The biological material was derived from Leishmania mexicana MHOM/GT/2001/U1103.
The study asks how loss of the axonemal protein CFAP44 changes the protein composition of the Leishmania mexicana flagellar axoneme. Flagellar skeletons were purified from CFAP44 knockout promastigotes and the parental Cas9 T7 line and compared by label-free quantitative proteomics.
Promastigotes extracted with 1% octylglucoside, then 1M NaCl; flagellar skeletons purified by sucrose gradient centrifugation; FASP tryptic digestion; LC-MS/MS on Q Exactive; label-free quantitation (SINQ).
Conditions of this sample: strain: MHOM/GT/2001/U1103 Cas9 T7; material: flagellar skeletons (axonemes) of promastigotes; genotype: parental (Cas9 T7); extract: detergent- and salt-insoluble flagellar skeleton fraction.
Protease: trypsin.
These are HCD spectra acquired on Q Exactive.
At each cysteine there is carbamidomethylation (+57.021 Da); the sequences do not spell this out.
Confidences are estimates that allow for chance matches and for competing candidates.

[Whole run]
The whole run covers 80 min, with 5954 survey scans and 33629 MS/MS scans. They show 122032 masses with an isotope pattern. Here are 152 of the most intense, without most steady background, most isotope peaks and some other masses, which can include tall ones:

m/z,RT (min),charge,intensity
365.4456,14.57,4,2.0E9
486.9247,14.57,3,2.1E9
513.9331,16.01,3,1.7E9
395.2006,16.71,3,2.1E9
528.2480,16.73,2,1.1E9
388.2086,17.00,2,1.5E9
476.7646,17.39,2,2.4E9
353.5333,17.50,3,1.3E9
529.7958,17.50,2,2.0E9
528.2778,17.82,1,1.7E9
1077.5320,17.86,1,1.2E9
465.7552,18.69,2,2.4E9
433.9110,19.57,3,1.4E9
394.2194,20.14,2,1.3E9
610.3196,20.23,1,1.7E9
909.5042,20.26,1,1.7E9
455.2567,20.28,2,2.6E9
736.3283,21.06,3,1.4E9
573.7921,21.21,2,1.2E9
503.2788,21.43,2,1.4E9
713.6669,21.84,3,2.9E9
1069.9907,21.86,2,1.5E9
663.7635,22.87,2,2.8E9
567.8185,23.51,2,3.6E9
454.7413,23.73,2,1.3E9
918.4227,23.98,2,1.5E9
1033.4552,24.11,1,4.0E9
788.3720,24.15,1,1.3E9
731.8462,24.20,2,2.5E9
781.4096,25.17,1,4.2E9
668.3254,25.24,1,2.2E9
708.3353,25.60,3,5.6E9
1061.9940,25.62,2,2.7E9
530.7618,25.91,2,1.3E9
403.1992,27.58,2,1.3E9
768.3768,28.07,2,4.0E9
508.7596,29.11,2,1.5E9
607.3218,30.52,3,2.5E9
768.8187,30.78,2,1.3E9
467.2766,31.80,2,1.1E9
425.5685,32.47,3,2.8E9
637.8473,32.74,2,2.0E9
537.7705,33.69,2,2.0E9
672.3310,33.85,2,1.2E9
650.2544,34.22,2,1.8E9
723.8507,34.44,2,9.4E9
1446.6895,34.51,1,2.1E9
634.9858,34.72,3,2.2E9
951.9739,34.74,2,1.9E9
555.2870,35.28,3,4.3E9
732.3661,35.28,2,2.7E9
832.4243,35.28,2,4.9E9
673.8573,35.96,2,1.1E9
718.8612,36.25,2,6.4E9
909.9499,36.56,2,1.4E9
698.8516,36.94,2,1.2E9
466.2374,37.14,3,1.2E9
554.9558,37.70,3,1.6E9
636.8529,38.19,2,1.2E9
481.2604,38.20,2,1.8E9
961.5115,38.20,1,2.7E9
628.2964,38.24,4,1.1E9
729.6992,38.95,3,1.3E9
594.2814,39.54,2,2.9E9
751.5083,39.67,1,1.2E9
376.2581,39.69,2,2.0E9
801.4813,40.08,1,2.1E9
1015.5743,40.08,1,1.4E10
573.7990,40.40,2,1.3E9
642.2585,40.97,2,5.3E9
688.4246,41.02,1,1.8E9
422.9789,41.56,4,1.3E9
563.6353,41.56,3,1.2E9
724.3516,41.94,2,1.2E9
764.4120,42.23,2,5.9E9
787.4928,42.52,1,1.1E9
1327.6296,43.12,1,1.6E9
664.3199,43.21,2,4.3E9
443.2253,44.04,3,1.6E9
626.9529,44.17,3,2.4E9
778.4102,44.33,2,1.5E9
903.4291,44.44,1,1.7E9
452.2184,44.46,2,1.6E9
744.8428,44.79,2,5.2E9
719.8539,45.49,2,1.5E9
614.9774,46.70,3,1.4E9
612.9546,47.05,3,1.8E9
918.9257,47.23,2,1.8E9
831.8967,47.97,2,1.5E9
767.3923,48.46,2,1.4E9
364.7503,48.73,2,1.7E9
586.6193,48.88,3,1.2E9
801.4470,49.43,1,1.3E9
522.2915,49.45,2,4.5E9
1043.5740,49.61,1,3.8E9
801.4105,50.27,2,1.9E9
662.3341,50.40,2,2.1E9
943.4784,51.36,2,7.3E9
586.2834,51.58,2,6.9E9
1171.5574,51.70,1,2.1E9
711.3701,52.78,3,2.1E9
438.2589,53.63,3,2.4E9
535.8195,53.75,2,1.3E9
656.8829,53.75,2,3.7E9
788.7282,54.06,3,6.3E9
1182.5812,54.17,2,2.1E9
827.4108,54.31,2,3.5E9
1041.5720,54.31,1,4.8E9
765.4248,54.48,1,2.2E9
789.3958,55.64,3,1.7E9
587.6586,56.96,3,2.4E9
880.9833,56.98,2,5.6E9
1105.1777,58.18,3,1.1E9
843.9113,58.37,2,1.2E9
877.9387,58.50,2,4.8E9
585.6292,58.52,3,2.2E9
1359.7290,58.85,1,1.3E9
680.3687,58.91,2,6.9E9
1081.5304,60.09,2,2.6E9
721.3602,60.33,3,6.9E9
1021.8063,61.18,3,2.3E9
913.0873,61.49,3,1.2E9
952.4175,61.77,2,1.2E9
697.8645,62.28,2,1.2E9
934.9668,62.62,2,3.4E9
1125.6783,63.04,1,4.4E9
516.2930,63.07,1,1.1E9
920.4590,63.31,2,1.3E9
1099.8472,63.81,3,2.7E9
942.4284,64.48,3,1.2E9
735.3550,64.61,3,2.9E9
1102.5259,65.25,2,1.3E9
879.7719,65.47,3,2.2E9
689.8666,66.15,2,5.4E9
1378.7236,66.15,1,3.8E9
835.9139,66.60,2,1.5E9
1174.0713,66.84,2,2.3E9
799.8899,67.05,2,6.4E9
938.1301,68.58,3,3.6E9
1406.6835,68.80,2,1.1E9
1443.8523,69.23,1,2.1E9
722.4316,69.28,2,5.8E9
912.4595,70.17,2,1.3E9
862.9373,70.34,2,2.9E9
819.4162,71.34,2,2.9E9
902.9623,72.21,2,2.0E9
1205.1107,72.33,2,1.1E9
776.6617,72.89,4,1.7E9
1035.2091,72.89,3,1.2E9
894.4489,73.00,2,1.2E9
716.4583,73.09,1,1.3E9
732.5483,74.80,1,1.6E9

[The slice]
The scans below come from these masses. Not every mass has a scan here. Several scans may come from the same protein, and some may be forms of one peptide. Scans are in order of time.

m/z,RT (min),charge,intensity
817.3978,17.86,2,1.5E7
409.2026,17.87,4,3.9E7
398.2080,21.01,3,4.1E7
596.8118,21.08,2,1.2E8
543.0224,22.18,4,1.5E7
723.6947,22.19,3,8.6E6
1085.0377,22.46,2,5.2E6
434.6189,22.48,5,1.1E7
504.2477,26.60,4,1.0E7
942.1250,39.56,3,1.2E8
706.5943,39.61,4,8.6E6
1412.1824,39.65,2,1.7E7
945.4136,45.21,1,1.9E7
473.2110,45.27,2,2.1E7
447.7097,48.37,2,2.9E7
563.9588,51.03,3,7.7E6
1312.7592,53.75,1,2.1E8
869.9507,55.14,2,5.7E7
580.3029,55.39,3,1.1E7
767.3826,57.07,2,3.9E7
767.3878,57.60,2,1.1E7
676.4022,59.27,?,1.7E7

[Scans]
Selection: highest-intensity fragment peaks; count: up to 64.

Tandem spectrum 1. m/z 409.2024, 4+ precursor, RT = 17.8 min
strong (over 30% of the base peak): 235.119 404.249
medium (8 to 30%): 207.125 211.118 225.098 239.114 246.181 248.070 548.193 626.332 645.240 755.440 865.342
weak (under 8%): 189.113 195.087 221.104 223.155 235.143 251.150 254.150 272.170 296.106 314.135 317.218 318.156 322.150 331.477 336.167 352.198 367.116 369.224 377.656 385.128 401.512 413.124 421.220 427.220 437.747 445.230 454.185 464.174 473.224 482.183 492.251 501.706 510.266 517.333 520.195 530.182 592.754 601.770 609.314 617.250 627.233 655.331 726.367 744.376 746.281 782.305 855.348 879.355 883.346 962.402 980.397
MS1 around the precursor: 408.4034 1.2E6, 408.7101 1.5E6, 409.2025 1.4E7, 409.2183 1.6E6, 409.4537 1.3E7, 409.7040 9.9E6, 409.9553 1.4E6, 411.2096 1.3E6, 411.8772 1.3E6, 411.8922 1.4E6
Interpretation: PHSCYPHTHISAVK
P(correct): 99%
Peak assignments: 207.125 (a2); 211.118 (internal-HT-CO); 221.104 (internal-HT-H2O); 223.155 (internal-HI-CO); 225.098 (internal-HS); 235.119 (b2); 239.114 (internal-HT); 246.181 (y2); 248.070 (internal-SC); 251.150 (internal-HI); 317.218 (y3); 318.156 (internal-PHT-H2O); 322.150 (b3); 336.167 (internal-PHT); 352.198 (internal-THI); 367.116 (internal-HSC-H2O); 385.128 (internal-HSC); 404.249 (y4); 437.747 (y8-H2O++); 454.185 (a4); 464.174 (b4-H2O); 473.224 (internal-PHTH); 482.183 (b4); 517.333 (y5); 548.193 (internal-HSCY); 617.250 (a5); 627.233 (b5-H2O); 645.240 (b5); 755.440 (y7); 879.355 (b7); 980.397 (b8)

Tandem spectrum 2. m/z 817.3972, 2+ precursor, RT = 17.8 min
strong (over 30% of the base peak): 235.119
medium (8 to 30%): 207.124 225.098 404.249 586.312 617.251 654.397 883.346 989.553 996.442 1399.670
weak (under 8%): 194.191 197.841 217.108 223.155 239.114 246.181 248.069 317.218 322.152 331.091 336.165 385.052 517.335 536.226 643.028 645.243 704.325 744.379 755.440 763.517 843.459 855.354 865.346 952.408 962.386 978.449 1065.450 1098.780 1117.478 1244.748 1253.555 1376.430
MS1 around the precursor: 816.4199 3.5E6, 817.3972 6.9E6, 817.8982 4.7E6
The same neutral mass as scan 1, at another charge and at about the same time. The peaks in common include scan 1's b2, b3, b5, y2, y3, y4, y5 and y7.
Interpretation: PHSCYPHTHISAVK
P(correct): 99%
Peak assignments: 207.124 (a2); 217.108 (b2-H2O); 225.098 (internal-HS); 235.119 (b2); 239.114 (internal-HT); 246.181 (y2); 248.069 (internal-SC); 317.218 (y3); 322.152 (b3); 336.165 (internal-PHT); 404.249 (y4); 517.335 (y5); 586.312 (internal-PHTHI); 617.251 (a5); 645.243 (b5); 654.397 (y6); 755.440 (y7); 962.386 (b8-H2O); 989.553 (y9); 1117.478 (b9); 1399.670 (y12)

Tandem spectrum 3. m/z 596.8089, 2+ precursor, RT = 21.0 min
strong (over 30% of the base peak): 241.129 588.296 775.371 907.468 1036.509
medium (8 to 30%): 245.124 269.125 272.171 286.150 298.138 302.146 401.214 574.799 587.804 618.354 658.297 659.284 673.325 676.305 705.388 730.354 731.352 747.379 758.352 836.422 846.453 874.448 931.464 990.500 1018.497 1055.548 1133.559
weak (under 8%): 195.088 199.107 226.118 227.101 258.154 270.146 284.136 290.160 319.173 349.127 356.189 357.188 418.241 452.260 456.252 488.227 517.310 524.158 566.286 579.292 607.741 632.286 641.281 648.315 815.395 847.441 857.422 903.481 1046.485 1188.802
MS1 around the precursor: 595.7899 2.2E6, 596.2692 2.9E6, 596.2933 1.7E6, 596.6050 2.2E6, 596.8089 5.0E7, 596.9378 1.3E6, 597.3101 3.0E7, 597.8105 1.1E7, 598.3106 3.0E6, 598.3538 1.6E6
Interpretation: REAMSTVVGSR
P(correct): 99%
Peak assignments: 245.124 (y2-NH3); 258.154 (a2); 269.125 (b2-NH3); 286.150 (b2); 302.146 (y3-NH3); 319.173 (y3); 357.188 (b3); 401.214 (y4-NH3); 418.241 (y4); 488.227 (b4); 517.310 (y5); 587.804 (prec-H2O++); 588.296 (prec-NH3++); 618.354 (y6); 648.315 (a6); 658.297 (b6-H2O); 659.284 (b6-NH3); 676.305 (b6); 705.388 (y7); 747.379 (a7); 758.352 (b7-NH3); 775.371 (b7); 836.422 (y8); 846.453 (a8); 857.422 (b8-NH3); 874.448 (b8); 907.468 (y9); 931.464 (b9); 990.500 (a10); 1018.497 (b10); 1036.509 (y10)

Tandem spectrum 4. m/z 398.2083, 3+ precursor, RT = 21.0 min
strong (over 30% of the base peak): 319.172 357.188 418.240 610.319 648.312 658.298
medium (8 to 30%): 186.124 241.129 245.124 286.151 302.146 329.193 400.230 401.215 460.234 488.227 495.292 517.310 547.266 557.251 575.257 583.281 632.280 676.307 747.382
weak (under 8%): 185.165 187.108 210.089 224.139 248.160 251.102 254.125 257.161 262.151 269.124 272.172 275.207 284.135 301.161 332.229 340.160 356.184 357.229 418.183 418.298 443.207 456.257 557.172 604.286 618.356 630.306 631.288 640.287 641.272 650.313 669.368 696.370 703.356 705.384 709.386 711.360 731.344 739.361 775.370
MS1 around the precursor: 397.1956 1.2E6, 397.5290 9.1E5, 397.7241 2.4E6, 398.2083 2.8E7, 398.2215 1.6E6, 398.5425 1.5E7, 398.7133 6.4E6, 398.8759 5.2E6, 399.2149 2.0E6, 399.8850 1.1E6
The same neutral mass as scan 3, at another charge and at about the same time. Recurring here: that scan's b4, b6, b7, y3, y4, y5, y6 and y7.
Interpretation: REAMSTVVGSR
P(correct): 99%
Peak assignments: 245.124 (y2-NH3); 262.151 (y2); 269.124 (b2-NH3); 286.151 (b2); 301.161 (y3-H2O); 302.146 (y3-NH3); 319.172 (y3); 329.193 (a3); 340.160 (b3-NH3); 357.188 (b3); 400.230 (y4-H2O); 401.215 (y4-NH3); 418.240 (y4); 460.234 (a4); 488.227 (b4); 517.310 (y5); 547.266 (a5); 557.251 (b5-H2O); 575.257 (b5); 618.356 (y6); 648.312 (a6); 658.298 (b6-H2O); 676.307 (b6); 705.384 (y7); 747.382 (a7); 775.370 (b7)

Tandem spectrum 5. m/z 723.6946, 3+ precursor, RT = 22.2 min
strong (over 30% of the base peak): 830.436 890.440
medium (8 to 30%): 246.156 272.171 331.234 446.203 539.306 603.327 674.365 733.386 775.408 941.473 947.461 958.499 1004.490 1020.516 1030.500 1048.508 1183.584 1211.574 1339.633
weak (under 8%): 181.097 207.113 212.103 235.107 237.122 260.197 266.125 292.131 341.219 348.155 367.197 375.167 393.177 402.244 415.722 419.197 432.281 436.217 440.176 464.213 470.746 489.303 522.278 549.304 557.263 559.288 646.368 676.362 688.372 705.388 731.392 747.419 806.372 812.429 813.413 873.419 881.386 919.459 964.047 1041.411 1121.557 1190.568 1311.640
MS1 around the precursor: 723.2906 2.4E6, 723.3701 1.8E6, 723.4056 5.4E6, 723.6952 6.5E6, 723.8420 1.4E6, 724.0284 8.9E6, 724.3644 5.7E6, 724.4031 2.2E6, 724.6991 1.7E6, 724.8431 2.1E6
Interpretation: RTITMATN[Deamidated]GTYQPGHHQVR
P(correct): 99%
Peak assignments: 266.125 (internal-HQ); 292.131 (internal-YQ); 367.197 (y6++); 375.167 (internal-TYQ-H2O); 393.177 (internal-TYQ); 402.244 (y3); 415.722 (y7++); 446.203 (internal-YQPG); 522.278 (y4-NH3); 539.306 (y4); 603.327 (b5); 646.368 (a6); 674.365 (b6); 676.362 (y5); 733.386 (y6); 747.419 (a7); 775.408 (b7); 813.413 (y7-NH3); 830.436 (y7); 873.419 (b8-NH3); 890.440 (b8); 941.473 (y8-NH3); 947.461 (b9); 958.499 (y8); 1020.516 (a10); 1030.500 (b10-H2O); 1048.508 (b10); 1121.557 (y9); 1183.584 (a11); 1211.574 (b11); 1311.640 (a12); 1339.633 (b12)

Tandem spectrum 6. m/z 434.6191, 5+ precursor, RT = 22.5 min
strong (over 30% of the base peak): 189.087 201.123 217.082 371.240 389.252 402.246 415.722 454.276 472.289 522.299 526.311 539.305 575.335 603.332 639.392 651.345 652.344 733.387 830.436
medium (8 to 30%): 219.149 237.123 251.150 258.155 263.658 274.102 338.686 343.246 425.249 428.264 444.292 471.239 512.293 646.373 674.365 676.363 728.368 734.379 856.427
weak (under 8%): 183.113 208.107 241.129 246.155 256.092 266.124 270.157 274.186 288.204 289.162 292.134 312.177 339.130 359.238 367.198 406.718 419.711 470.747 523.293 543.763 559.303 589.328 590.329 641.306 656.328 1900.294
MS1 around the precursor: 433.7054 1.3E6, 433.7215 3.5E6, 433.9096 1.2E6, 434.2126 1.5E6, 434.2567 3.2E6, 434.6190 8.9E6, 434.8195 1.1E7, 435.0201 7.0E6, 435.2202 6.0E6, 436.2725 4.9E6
The same neutral mass as scan 5, in a different charge state and at about the same time. The peaks in common include scan 5's b6, y3, y4, y5, y6, y6++, y7 and y7++.
Interpretation: RTITMATN[Deamidated]GTYQPGHHQVR
P(correct): 85%
Could also be: something unlisted (15%)
Peak assignments: 189.087 (internal-TN[Deamidated]-CO); 217.082 (internal-TN[Deamidated]); 241.129 (b2-NH3); 256.092 (internal-TN[Deamidated]G-H2O); 258.155 (b2); 266.124 (internal-HQ); 270.157 (y4++); 274.102 (internal-TN[Deamidated]G); 274.186 (y2); 338.686 (y5++); 343.246 (a3); 367.198 (y6++); 371.240 (b3); 402.246 (y3); 415.722 (y7++); 444.292 (a4); 454.276 (b4-H2O); 471.239 (y8-NH3++); 472.289 (b4); 539.305 (y4); 575.335 (a5); 603.332 (b5); 646.373 (a6); 656.328 (internal-PGHHQV); 674.365 (b6); 676.363 (y5); 733.387 (y6); 830.436 (y7)

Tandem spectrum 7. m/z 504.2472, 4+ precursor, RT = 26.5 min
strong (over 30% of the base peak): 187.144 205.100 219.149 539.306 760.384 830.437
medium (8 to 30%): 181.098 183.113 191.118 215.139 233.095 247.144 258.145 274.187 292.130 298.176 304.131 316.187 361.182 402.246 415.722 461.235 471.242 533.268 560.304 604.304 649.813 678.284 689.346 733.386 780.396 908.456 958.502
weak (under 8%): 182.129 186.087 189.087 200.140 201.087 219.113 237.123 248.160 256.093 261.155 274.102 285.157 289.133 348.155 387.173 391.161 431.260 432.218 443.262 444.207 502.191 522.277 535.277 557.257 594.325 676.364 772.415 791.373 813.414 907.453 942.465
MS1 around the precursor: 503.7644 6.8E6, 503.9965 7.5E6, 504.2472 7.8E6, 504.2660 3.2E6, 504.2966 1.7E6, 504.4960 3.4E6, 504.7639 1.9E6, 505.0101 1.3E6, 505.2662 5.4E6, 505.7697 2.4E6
Interpretation: TITMATN[Deamidated]GTYQPGHHQVR with an M+1 precursor
P(correct): 85%
Could also be: something unlisted (15%)
Peak assignments: 187.144 (a2); 205.100 (internal-TM-CO); 215.139 (b2); 233.095 (internal-TM); 256.093 (internal-TN[Deamidated]G-H2O); 274.102 (internal-TN[Deamidated]G); 274.187 (y2); 292.130 (internal-YQ); 298.176 (b3-H2O); 304.131 (internal-TMA); 316.187 (b3); 402.246 (y3); 415.722 (y7++); 471.242 (y8-NH3++); 522.277 (y4-NH3); 539.306 (y4); 557.257 (internal-PGHHQ); 676.364 (y5); 733.386 (y6); 813.414 (y7-NH3); 830.437 (y7); 958.502 (y8)

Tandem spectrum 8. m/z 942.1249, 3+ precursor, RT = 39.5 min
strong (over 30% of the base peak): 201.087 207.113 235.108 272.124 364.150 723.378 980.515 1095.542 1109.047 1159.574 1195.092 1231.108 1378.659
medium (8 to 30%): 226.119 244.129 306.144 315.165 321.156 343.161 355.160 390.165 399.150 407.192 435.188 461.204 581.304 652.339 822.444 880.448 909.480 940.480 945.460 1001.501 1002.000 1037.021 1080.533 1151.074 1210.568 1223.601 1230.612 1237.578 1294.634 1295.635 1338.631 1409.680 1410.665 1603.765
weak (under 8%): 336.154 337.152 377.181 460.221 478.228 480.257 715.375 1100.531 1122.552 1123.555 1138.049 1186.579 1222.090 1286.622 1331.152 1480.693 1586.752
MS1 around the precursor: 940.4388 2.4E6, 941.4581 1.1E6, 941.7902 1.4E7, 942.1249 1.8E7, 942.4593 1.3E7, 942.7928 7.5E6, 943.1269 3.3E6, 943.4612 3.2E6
Interpretation: YAEAATGSAIERPQPADDASVAATAAYR with an M+1 precursor
P(correct): 99%
Peak assignments: 201.087 (internal-AE); 207.113 (a2); 226.119 (internal-PQ); 235.108 (b2); 244.129 (internal-AAT); 272.124 (internal-AEA); 306.144 (internal-AAY); 315.165 (internal-AATA); 321.156 (y2-NH3); 336.154 (a3); 343.161 (internal-AEAA); 364.150 (b3); 399.150 (internal-PADD); 407.192 (a4); 435.188 (b4); 480.257 (y4); 581.304 (y5); 652.339 (y6); 723.378 (y7); 822.444 (y8); 880.448 (y17++); 909.480 (y9); 980.515 (y10); 1001.501 (y19++); 1002.000 (y19++ isotope); 1037.021 (y20++); 1080.533 (y21++); 1095.542 (y11); 1100.531 (y22-NH3++); 1109.047 (y22++); 1159.574 (y23++); 1186.579 (y24-NH3++); 1195.092 (y24++); 1210.568 (y12); 1222.090 (y25-NH3++); 1230.612 (y25++); 1231.108 (y25++ isotope); 1286.622 (y26-NH3++); 1378.659 (y14); 1586.752 (y16-NH3); 1603.765 (y16)

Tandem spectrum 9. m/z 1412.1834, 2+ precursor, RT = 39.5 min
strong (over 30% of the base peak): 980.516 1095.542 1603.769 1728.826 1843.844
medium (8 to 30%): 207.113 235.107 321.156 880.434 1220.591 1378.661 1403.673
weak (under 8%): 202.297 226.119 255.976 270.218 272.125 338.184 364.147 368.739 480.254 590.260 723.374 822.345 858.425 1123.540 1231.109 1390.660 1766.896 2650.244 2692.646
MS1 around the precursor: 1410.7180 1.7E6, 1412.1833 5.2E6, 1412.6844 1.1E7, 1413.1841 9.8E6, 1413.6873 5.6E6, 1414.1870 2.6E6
Interpretation: YAEAATGSAIERPQPADDASVAATAAYR
P(correct): 90%
Peak assignments: 207.113 (a2); 226.119 (internal-PQ); 235.107 (b2); 272.125 (internal-AEA); 321.156 (y2-NH3); 338.184 (y2); 364.147 (b3); 480.254 (y4); 723.374 (y7); 880.434 (y17++); 980.516 (y10); 1095.542 (y11); 1220.591 (b12); 1378.661 (y14); 1403.673 (prec-NH3++); 1603.769 (y16); 1728.826 (b17); 1843.844 (b18)

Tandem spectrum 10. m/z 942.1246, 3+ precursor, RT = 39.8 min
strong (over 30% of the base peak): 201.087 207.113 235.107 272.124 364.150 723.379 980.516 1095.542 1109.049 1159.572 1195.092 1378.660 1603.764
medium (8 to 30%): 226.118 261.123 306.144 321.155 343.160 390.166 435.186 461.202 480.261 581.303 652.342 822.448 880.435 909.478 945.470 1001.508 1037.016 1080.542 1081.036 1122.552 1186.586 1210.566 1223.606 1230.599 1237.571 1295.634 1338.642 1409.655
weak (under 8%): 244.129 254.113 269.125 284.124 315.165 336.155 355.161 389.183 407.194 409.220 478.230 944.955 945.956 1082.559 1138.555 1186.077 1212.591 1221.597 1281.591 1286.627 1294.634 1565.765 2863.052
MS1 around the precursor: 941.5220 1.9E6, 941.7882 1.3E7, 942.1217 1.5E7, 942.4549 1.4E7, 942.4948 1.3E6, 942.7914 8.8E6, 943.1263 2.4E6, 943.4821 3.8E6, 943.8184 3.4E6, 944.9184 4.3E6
Interpretation: YAEAATGSAIERPQPADDASVAATAAYR with an M+1 precursor
P(correct): 99%
Peak assignments: 201.087 (internal-AE); 207.113 (a2); 226.118 (internal-PQ); 235.107 (b2); 244.129 (internal-AAT); 254.113 (internal-AEA-H2O); 272.124 (internal-AEA); 284.124 (internal-PAD); 306.144 (internal-AAY); 315.165 (internal-AATA); 321.155 (y2-NH3); 336.155 (a3); 343.160 (internal-AEAA); 364.150 (b3); 407.194 (a4); 409.220 (y3); 435.186 (b4); 480.261 (y4); 581.303 (y5); 652.342 (y6); 723.379 (y7); 822.448 (y8); 880.435 (y17++); 909.478 (y9); 944.955 (y18++); 980.516 (y10); 1001.508 (y19++); 1037.016 (y20++); 1080.542 (y21++); 1081.036 (y21++ isotope); 1095.542 (y11); 1109.049 (y22++); 1159.572 (y23++); 1186.077 (y24-H2O++); 1186.586 (y24-NH3++); 1195.092 (y24++); 1210.566 (y12); 1221.597 (y25-H2O++); 1230.599 (y25++); 1281.591 (y13); 1286.627 (y26-NH3++); 1378.660 (y14); 1603.764 (y16)

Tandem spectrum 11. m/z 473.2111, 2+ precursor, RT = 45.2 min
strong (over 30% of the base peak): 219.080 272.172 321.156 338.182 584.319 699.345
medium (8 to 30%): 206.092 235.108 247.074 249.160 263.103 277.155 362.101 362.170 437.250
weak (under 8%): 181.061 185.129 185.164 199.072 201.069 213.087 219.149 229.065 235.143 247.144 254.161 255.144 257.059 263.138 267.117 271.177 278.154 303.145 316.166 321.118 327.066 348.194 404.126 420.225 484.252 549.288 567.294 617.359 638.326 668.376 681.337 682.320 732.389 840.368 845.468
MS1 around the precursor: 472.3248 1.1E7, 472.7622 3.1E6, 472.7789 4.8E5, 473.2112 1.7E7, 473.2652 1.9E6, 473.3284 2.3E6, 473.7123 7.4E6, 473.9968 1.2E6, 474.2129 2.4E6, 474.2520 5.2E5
Interpretation: DMDFVYR
P(correct): 99%
Peak assignments: 219.080 (a2); 219.149 (internal-FV-CO); 229.065 (b2-H2O); 235.108 (internal-DF-CO); 235.143 (internal-VY-CO); 247.074 (b2); 247.144 (internal-FV); 263.103 (internal-DF); 263.138 (internal-VY); 321.156 (y2-NH3); 338.182 (y2); 362.101 (b3); 362.170 (internal-DFV); 420.225 (y3-NH3); 437.250 (y3); 567.294 (y4-NH3); 584.319 (y4); 681.337 (y5-H2O); 682.320 (y5-NH3); 699.345 (y5)

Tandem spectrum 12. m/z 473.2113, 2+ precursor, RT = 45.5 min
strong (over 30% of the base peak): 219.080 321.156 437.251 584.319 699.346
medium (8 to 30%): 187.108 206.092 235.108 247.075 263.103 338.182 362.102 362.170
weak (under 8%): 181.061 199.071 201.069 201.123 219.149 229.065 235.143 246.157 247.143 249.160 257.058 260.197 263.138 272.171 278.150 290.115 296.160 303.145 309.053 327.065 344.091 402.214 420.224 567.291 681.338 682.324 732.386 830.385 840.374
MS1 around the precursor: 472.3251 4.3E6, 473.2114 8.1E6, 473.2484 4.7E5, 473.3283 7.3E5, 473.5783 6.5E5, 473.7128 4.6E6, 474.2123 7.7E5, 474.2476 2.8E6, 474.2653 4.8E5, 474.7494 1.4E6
The same precursor as scan 11 and at about the same time. The peaks in common include that scan's b2, b3, y2, y3, y4 and y5.
Interpretation: DMDFVYR
P(correct): 99%
Peak assignments: 219.080 (a2); 219.149 (internal-FV-CO); 229.065 (b2-H2O); 235.108 (internal-DF-CO); 235.143 (internal-VY-CO); 247.075 (b2); 247.143 (internal-FV); 263.103 (internal-DF); 263.138 (internal-VY); 321.156 (y2-NH3); 338.182 (y2); 344.091 (b3-H2O); 362.102 (b3); 362.170 (internal-DFV); 420.224 (y3-NH3); 437.251 (y3); 567.291 (y4-NH3); 584.319 (y4); 681.338 (y5-H2O); 682.324 (y5-NH3); 699.346 (y5); 830.385 (y6)

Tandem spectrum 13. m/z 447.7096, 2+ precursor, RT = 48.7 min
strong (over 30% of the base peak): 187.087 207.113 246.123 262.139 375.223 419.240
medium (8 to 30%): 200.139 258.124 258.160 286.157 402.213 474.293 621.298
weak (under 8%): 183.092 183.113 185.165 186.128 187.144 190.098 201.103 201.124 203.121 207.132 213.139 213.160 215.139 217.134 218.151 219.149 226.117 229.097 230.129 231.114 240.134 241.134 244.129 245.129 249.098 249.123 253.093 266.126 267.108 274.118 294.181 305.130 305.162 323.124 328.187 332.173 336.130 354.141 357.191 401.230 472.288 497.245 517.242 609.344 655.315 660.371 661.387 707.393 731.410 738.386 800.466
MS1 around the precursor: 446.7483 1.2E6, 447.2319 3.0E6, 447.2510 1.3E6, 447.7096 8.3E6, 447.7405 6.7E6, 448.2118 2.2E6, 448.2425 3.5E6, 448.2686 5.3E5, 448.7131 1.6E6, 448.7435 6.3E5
Interpretation: no peptide assigned

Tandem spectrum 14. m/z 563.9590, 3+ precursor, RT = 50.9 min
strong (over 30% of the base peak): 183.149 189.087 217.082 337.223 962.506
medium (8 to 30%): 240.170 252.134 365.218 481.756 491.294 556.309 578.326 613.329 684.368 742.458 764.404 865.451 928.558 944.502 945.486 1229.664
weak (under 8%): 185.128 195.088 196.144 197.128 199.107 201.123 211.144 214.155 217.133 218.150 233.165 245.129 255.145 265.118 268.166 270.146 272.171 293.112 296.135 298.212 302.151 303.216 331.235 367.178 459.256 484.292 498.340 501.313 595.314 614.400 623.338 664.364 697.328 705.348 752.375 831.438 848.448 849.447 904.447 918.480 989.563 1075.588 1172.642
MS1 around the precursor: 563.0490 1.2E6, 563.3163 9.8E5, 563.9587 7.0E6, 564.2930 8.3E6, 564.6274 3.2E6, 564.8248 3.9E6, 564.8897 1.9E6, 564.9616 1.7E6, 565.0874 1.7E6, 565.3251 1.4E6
Interpretation: SEFPGPIPTWSSTKR
P(correct): 99%
Peak assignments: 183.149 (internal-PI-CO); 189.087 (a2); 199.107 (internal-PT); 211.144 (internal-PI); 217.082 (b2); 217.133 (internal-FP-CO); 245.129 (internal-FP); 252.134 (internal-PGP); 268.166 (internal-GPI); 302.151 (internal-FPG); 303.216 (y2); 365.218 (internal-PGPI); 481.756 (y8++); 491.294 (y4); 578.326 (y5); 764.404 (y6); 865.451 (y7); 944.502 (y8-H2O); 945.486 (y8-NH3); 962.506 (y8); 1075.588 (y9); 1172.642 (y10); 1229.664 (y11)

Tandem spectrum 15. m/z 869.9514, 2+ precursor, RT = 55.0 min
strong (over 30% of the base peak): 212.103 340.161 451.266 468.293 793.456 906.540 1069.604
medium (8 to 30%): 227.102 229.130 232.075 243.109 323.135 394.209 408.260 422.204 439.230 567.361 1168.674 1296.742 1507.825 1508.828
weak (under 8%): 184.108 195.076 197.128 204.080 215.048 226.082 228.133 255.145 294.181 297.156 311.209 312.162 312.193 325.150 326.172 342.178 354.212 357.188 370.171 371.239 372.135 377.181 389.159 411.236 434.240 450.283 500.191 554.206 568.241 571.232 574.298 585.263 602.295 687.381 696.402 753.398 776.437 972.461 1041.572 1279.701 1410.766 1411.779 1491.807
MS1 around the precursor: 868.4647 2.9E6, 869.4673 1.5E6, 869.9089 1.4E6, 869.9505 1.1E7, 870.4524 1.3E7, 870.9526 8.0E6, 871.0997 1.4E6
Interpretation: ACPNQVYLPEVPPVR
P(correct): 99%
Peak assignments: 184.108 (internal-PN-CO); 197.128 (internal-VP); 204.080 (a2); 212.103 (internal-PN); 227.102 (internal-PE); 228.133 (internal-QV); 232.075 (b2); 243.109 (internal-NQ); 294.181 (internal-VPP); 326.172 (internal-PEV); 340.161 (internal-PNQ); 342.178 (internal-NQV); 354.212 (y3-NH3); 371.239 (y3); 372.135 (internal-CPN); 439.230 (internal-PNQV); 450.283 (y4-H2O); 451.266 (y4-NH3); 468.293 (y4); 500.191 (internal-CPNQ); 554.206 (b5-NH3); 567.361 (y5); 571.232 (b5); 602.295 (internal-PNQVY); 696.402 (y6); 776.437 (y7-NH3); 793.456 (y7); 906.540 (y8); 1069.604 (y9); 1168.674 (y10); 1279.701 (y11-NH3); 1296.742 (y11); 1410.766 (y12); 1411.779 (y12 isotope); 1507.825 (y13); 1508.828 (y13 isotope)

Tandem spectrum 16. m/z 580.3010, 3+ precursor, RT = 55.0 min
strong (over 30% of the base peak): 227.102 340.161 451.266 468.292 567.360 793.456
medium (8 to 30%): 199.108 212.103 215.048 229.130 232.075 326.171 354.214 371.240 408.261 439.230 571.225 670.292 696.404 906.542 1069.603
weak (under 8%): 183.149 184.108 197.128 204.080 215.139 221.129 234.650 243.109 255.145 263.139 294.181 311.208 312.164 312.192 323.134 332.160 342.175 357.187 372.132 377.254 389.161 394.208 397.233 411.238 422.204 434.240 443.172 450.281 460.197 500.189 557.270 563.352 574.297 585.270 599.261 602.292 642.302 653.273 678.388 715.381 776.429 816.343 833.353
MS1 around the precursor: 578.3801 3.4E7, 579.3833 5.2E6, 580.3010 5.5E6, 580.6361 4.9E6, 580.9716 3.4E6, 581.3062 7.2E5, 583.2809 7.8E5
Same neutral mass as scan 15, in a different charge state and at about the same time. Shared peaks include scan 15's b5, y3, y4, y5, y6, y7, y8 and y9.
Interpretation: ACPNQVYLPEVPPVR
P(correct): 99%
Peak assignments: 184.108 (internal-PN-CO); 197.128 (internal-VP); 199.108 (internal-PE-CO); 204.080 (a2); 212.103 (internal-PN); 227.102 (internal-PE); 232.075 (b2); 234.650 (y4++); 243.109 (internal-NQ); 263.139 (internal-VY); 294.181 (internal-VPP); 326.171 (internal-PEV); 340.161 (internal-PNQ); 342.175 (internal-NQV); 354.214 (y3-NH3); 371.240 (y3); 372.132 (internal-CPN); 397.233 (y7++); 439.230 (internal-PNQV); 443.172 (b4); 450.281 (y4-H2O); 451.266 (y4-NH3); 468.292 (y4); 500.189 (internal-CPNQ); 567.360 (y5); 571.225 (b5); 574.297 (prec-H2O+++); 602.292 (internal-PNQVY); 642.302 (a6); 653.273 (b6-NH3); 670.292 (b6); 678.388 (y6-H2O); 696.404 (y6); 715.381 (internal-PNQVYL); 776.429 (y7-NH3); 793.456 (y7); 833.353 (b7); 906.542 (y8); 1069.603 (y9)

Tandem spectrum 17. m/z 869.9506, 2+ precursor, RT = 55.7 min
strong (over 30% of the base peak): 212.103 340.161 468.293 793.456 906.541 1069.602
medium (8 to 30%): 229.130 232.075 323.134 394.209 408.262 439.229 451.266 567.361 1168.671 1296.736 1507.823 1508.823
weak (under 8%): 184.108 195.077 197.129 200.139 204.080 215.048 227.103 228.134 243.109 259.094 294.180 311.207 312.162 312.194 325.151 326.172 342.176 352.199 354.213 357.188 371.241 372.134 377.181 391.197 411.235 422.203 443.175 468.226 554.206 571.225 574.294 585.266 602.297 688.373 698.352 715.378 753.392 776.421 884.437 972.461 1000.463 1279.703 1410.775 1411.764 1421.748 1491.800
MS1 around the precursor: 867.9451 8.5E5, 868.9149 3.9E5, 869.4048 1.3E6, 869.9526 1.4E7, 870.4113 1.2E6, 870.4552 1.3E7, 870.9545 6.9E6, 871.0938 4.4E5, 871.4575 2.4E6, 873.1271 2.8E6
The same precursor as scan 15. Shared peaks include scan 15's y5, y7, y8, y9, y10, y11, y12 and y13.
Interpretation: ACPNQVYLPEVPPVR
P(correct): 99%
Peak assignments: 184.108 (internal-PN-CO); 197.129 (internal-VP); 200.139 (internal-QV-CO); 204.080 (a2); 212.103 (internal-PN); 227.103 (internal-PE); 228.134 (internal-QV); 232.075 (b2); 243.109 (internal-NQ); 294.180 (internal-VPP); 326.172 (internal-PEV); 340.161 (internal-PNQ); 342.176 (internal-NQV); 354.213 (y3-NH3); 371.241 (y3); 372.134 (internal-CPN); 391.197 (internal-QVY); 439.229 (internal-PNQV); 443.175 (b4); 451.266 (y4-NH3); 468.293 (y4); 554.206 (b5-NH3); 567.361 (y5); 571.225 (b5); 602.297 (internal-PNQVY); 715.378 (internal-PNQVYL); 793.456 (y7); 906.541 (y8); 1069.602 (y9); 1168.671 (y10); 1279.703 (y11-NH3); 1296.736 (y11); 1410.775 (y12); 1507.823 (y13); 1508.823 (y13 isotope)

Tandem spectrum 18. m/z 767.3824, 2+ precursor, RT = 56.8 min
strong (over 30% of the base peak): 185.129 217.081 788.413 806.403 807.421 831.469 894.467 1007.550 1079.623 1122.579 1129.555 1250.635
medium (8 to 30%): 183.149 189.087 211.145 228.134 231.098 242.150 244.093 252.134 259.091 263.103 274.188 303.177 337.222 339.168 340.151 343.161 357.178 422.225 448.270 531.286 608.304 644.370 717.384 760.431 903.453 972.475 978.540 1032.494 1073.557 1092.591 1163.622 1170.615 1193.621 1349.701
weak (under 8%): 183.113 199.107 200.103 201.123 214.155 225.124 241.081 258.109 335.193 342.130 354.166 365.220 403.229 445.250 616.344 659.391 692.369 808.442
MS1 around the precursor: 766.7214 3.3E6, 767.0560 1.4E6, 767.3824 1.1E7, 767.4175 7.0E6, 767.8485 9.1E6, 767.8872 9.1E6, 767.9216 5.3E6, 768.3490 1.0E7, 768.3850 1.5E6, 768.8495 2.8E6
Compared with scan 14, the neutral mass is about 156.10 Da lighter. Shared peaks include scan 14's b2. Moved by the same mass: scan 14's y4 to 335.193 (y3 here), y5 to 422.225 (y4 here), y6 to 608.304 (y5 here), y8 to 806.403 (y7 here), y11 to 1073.557 (y10 here).
Interpretation: SEFPGPIPTWSSTK
P(correct): 99%
Peak assignments: 189.087 (a2); 217.081 (b2); 335.193 (y3); 422.225 (y4); 608.304 (y5); 806.403 (y7); 1073.557 (y10); 1170.615 (y11)
Further peaks fit a co-eluting peptide: AIVGADLSYIQEVR [z=2] - 185.129 (b2); 274.188 (y2); 403.229 (y3); 531.286 (y4); 644.370 (y5); 894.467 (y7); 1007.550 (y8); 1122.579 (y9); 1193.621 (y10); 1250.635 (y11); 1349.701 (y12)

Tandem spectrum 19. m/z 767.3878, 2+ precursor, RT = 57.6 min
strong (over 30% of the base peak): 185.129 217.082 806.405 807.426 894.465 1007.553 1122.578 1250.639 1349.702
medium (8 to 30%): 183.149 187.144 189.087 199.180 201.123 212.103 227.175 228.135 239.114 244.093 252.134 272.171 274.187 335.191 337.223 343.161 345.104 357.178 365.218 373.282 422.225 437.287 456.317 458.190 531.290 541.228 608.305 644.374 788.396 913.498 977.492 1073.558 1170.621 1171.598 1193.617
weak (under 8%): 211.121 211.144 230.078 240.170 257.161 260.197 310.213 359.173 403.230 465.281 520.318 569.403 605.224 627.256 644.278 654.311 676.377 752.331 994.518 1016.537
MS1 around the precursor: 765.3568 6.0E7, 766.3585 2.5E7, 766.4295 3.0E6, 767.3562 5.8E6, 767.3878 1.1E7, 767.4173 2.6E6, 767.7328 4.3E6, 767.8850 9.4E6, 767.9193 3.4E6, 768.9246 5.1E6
Same precursor as scan 18. The peaks in common include that scan's b2, y3, y4, y5, y7, y10 and y11.
Interpretation: SEFPGPIPTWSSTK
P(correct): 99%
Peak assignments: 189.087 (a2); 217.082 (b2); 252.134 (internal-PGP); 335.191 (y3); 365.218 (internal-PGPI); 422.225 (y4); 608.305 (y5); 788.396 (y7-H2O); 806.405 (y7); 1016.537 (y9); 1073.558 (y10); 1170.621 (y11)
Further peaks fit a co-eluting peptide: AIVGADLSYIQEVR [z=2] - 185.129 (b2); 274.187 (y2); 403.230 (y3); 531.290 (y4); 644.374 (y5); 894.465 (y7); 1007.553 (y8); 1122.578 (y9); 1193.617 (y10); 1250.639 (y11); 1349.702 (y12)

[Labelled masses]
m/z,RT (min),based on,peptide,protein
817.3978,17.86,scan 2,PHSCYPHTHISAVK,Uncharacterized protein (E9AWK5)
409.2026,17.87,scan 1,PHSCYPHTHISAVK,Uncharacterized protein (E9AWK5)
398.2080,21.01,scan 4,REAMSTVVGSR,Uncharacterized protein (E9AWK5)
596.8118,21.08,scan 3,REAMSTVVGSR,Uncharacterized protein (E9AWK5)
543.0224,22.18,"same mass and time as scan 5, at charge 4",RTITMATN[Deamidated]GTYQPGHHQVR,Uncharacterized protein (E9AWK5)
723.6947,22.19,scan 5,RTITMATN[Deamidated]GTYQPGHHQVR,Uncharacterized protein (E9AWK5)
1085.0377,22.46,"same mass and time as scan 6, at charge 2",RTITMATN[Deamidated]GTYQPGHHQVR,Uncharacterized protein (E9AWK5)
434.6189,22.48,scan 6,RTITMATN[Deamidated]GTYQPGHHQVR,Uncharacterized protein (E9AWK5)
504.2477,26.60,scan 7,TITMATN[Deamidated]GTYQPGHHQVR with an M+1 precursor,Uncharacterized protein (E9AWK5)
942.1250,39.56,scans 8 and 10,YAEAATGSAIERPQPADDASVAATAAYR with an M+1 precursor,Uncharacterized protein (E9AWK5)
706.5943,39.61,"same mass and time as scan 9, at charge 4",YAEAATGSAIERPQPADDASVAATAAYR,Uncharacterized protein (E9AWK5)
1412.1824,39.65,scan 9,YAEAATGSAIERPQPADDASVAATAAYR,Uncharacterized protein (E9AWK5)
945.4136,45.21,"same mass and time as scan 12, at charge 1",DMDFVYR,Uncharacterized protein (E9AWK5)
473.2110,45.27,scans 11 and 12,DMDFVYR,Uncharacterized protein (E9AWK5)
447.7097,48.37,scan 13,unknown,-
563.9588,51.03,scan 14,SEFPGPIPTWSSTKR,Uncharacterized protein (E9AWK5)
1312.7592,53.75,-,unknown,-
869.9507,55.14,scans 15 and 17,ACPNQVYLPEVPPVR,Uncharacterized protein (E9AWK5)
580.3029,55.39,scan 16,ACPNQVYLPEVPPVR,Uncharacterized protein (E9AWK5)
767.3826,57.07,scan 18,SEFPGPIPTWSSTK,Uncharacterized protein (E9AWK5)
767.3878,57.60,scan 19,SEFPGPIPTWSSTK,Uncharacterized protein (E9AWK5)
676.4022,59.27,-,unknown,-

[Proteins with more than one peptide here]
- Scans 1, 2, 3, 4, 5, 6, 7, 8, 9, 10, 11, 12, 14, 15, 16, 17, 18 and 19: 9 peptides of Uncharacterized protein (LMXM_24_0160, E9AWK5). These scans cover residues 135-169, 207-220, 225-239, 243-275 and 279-289 of its 289 residues.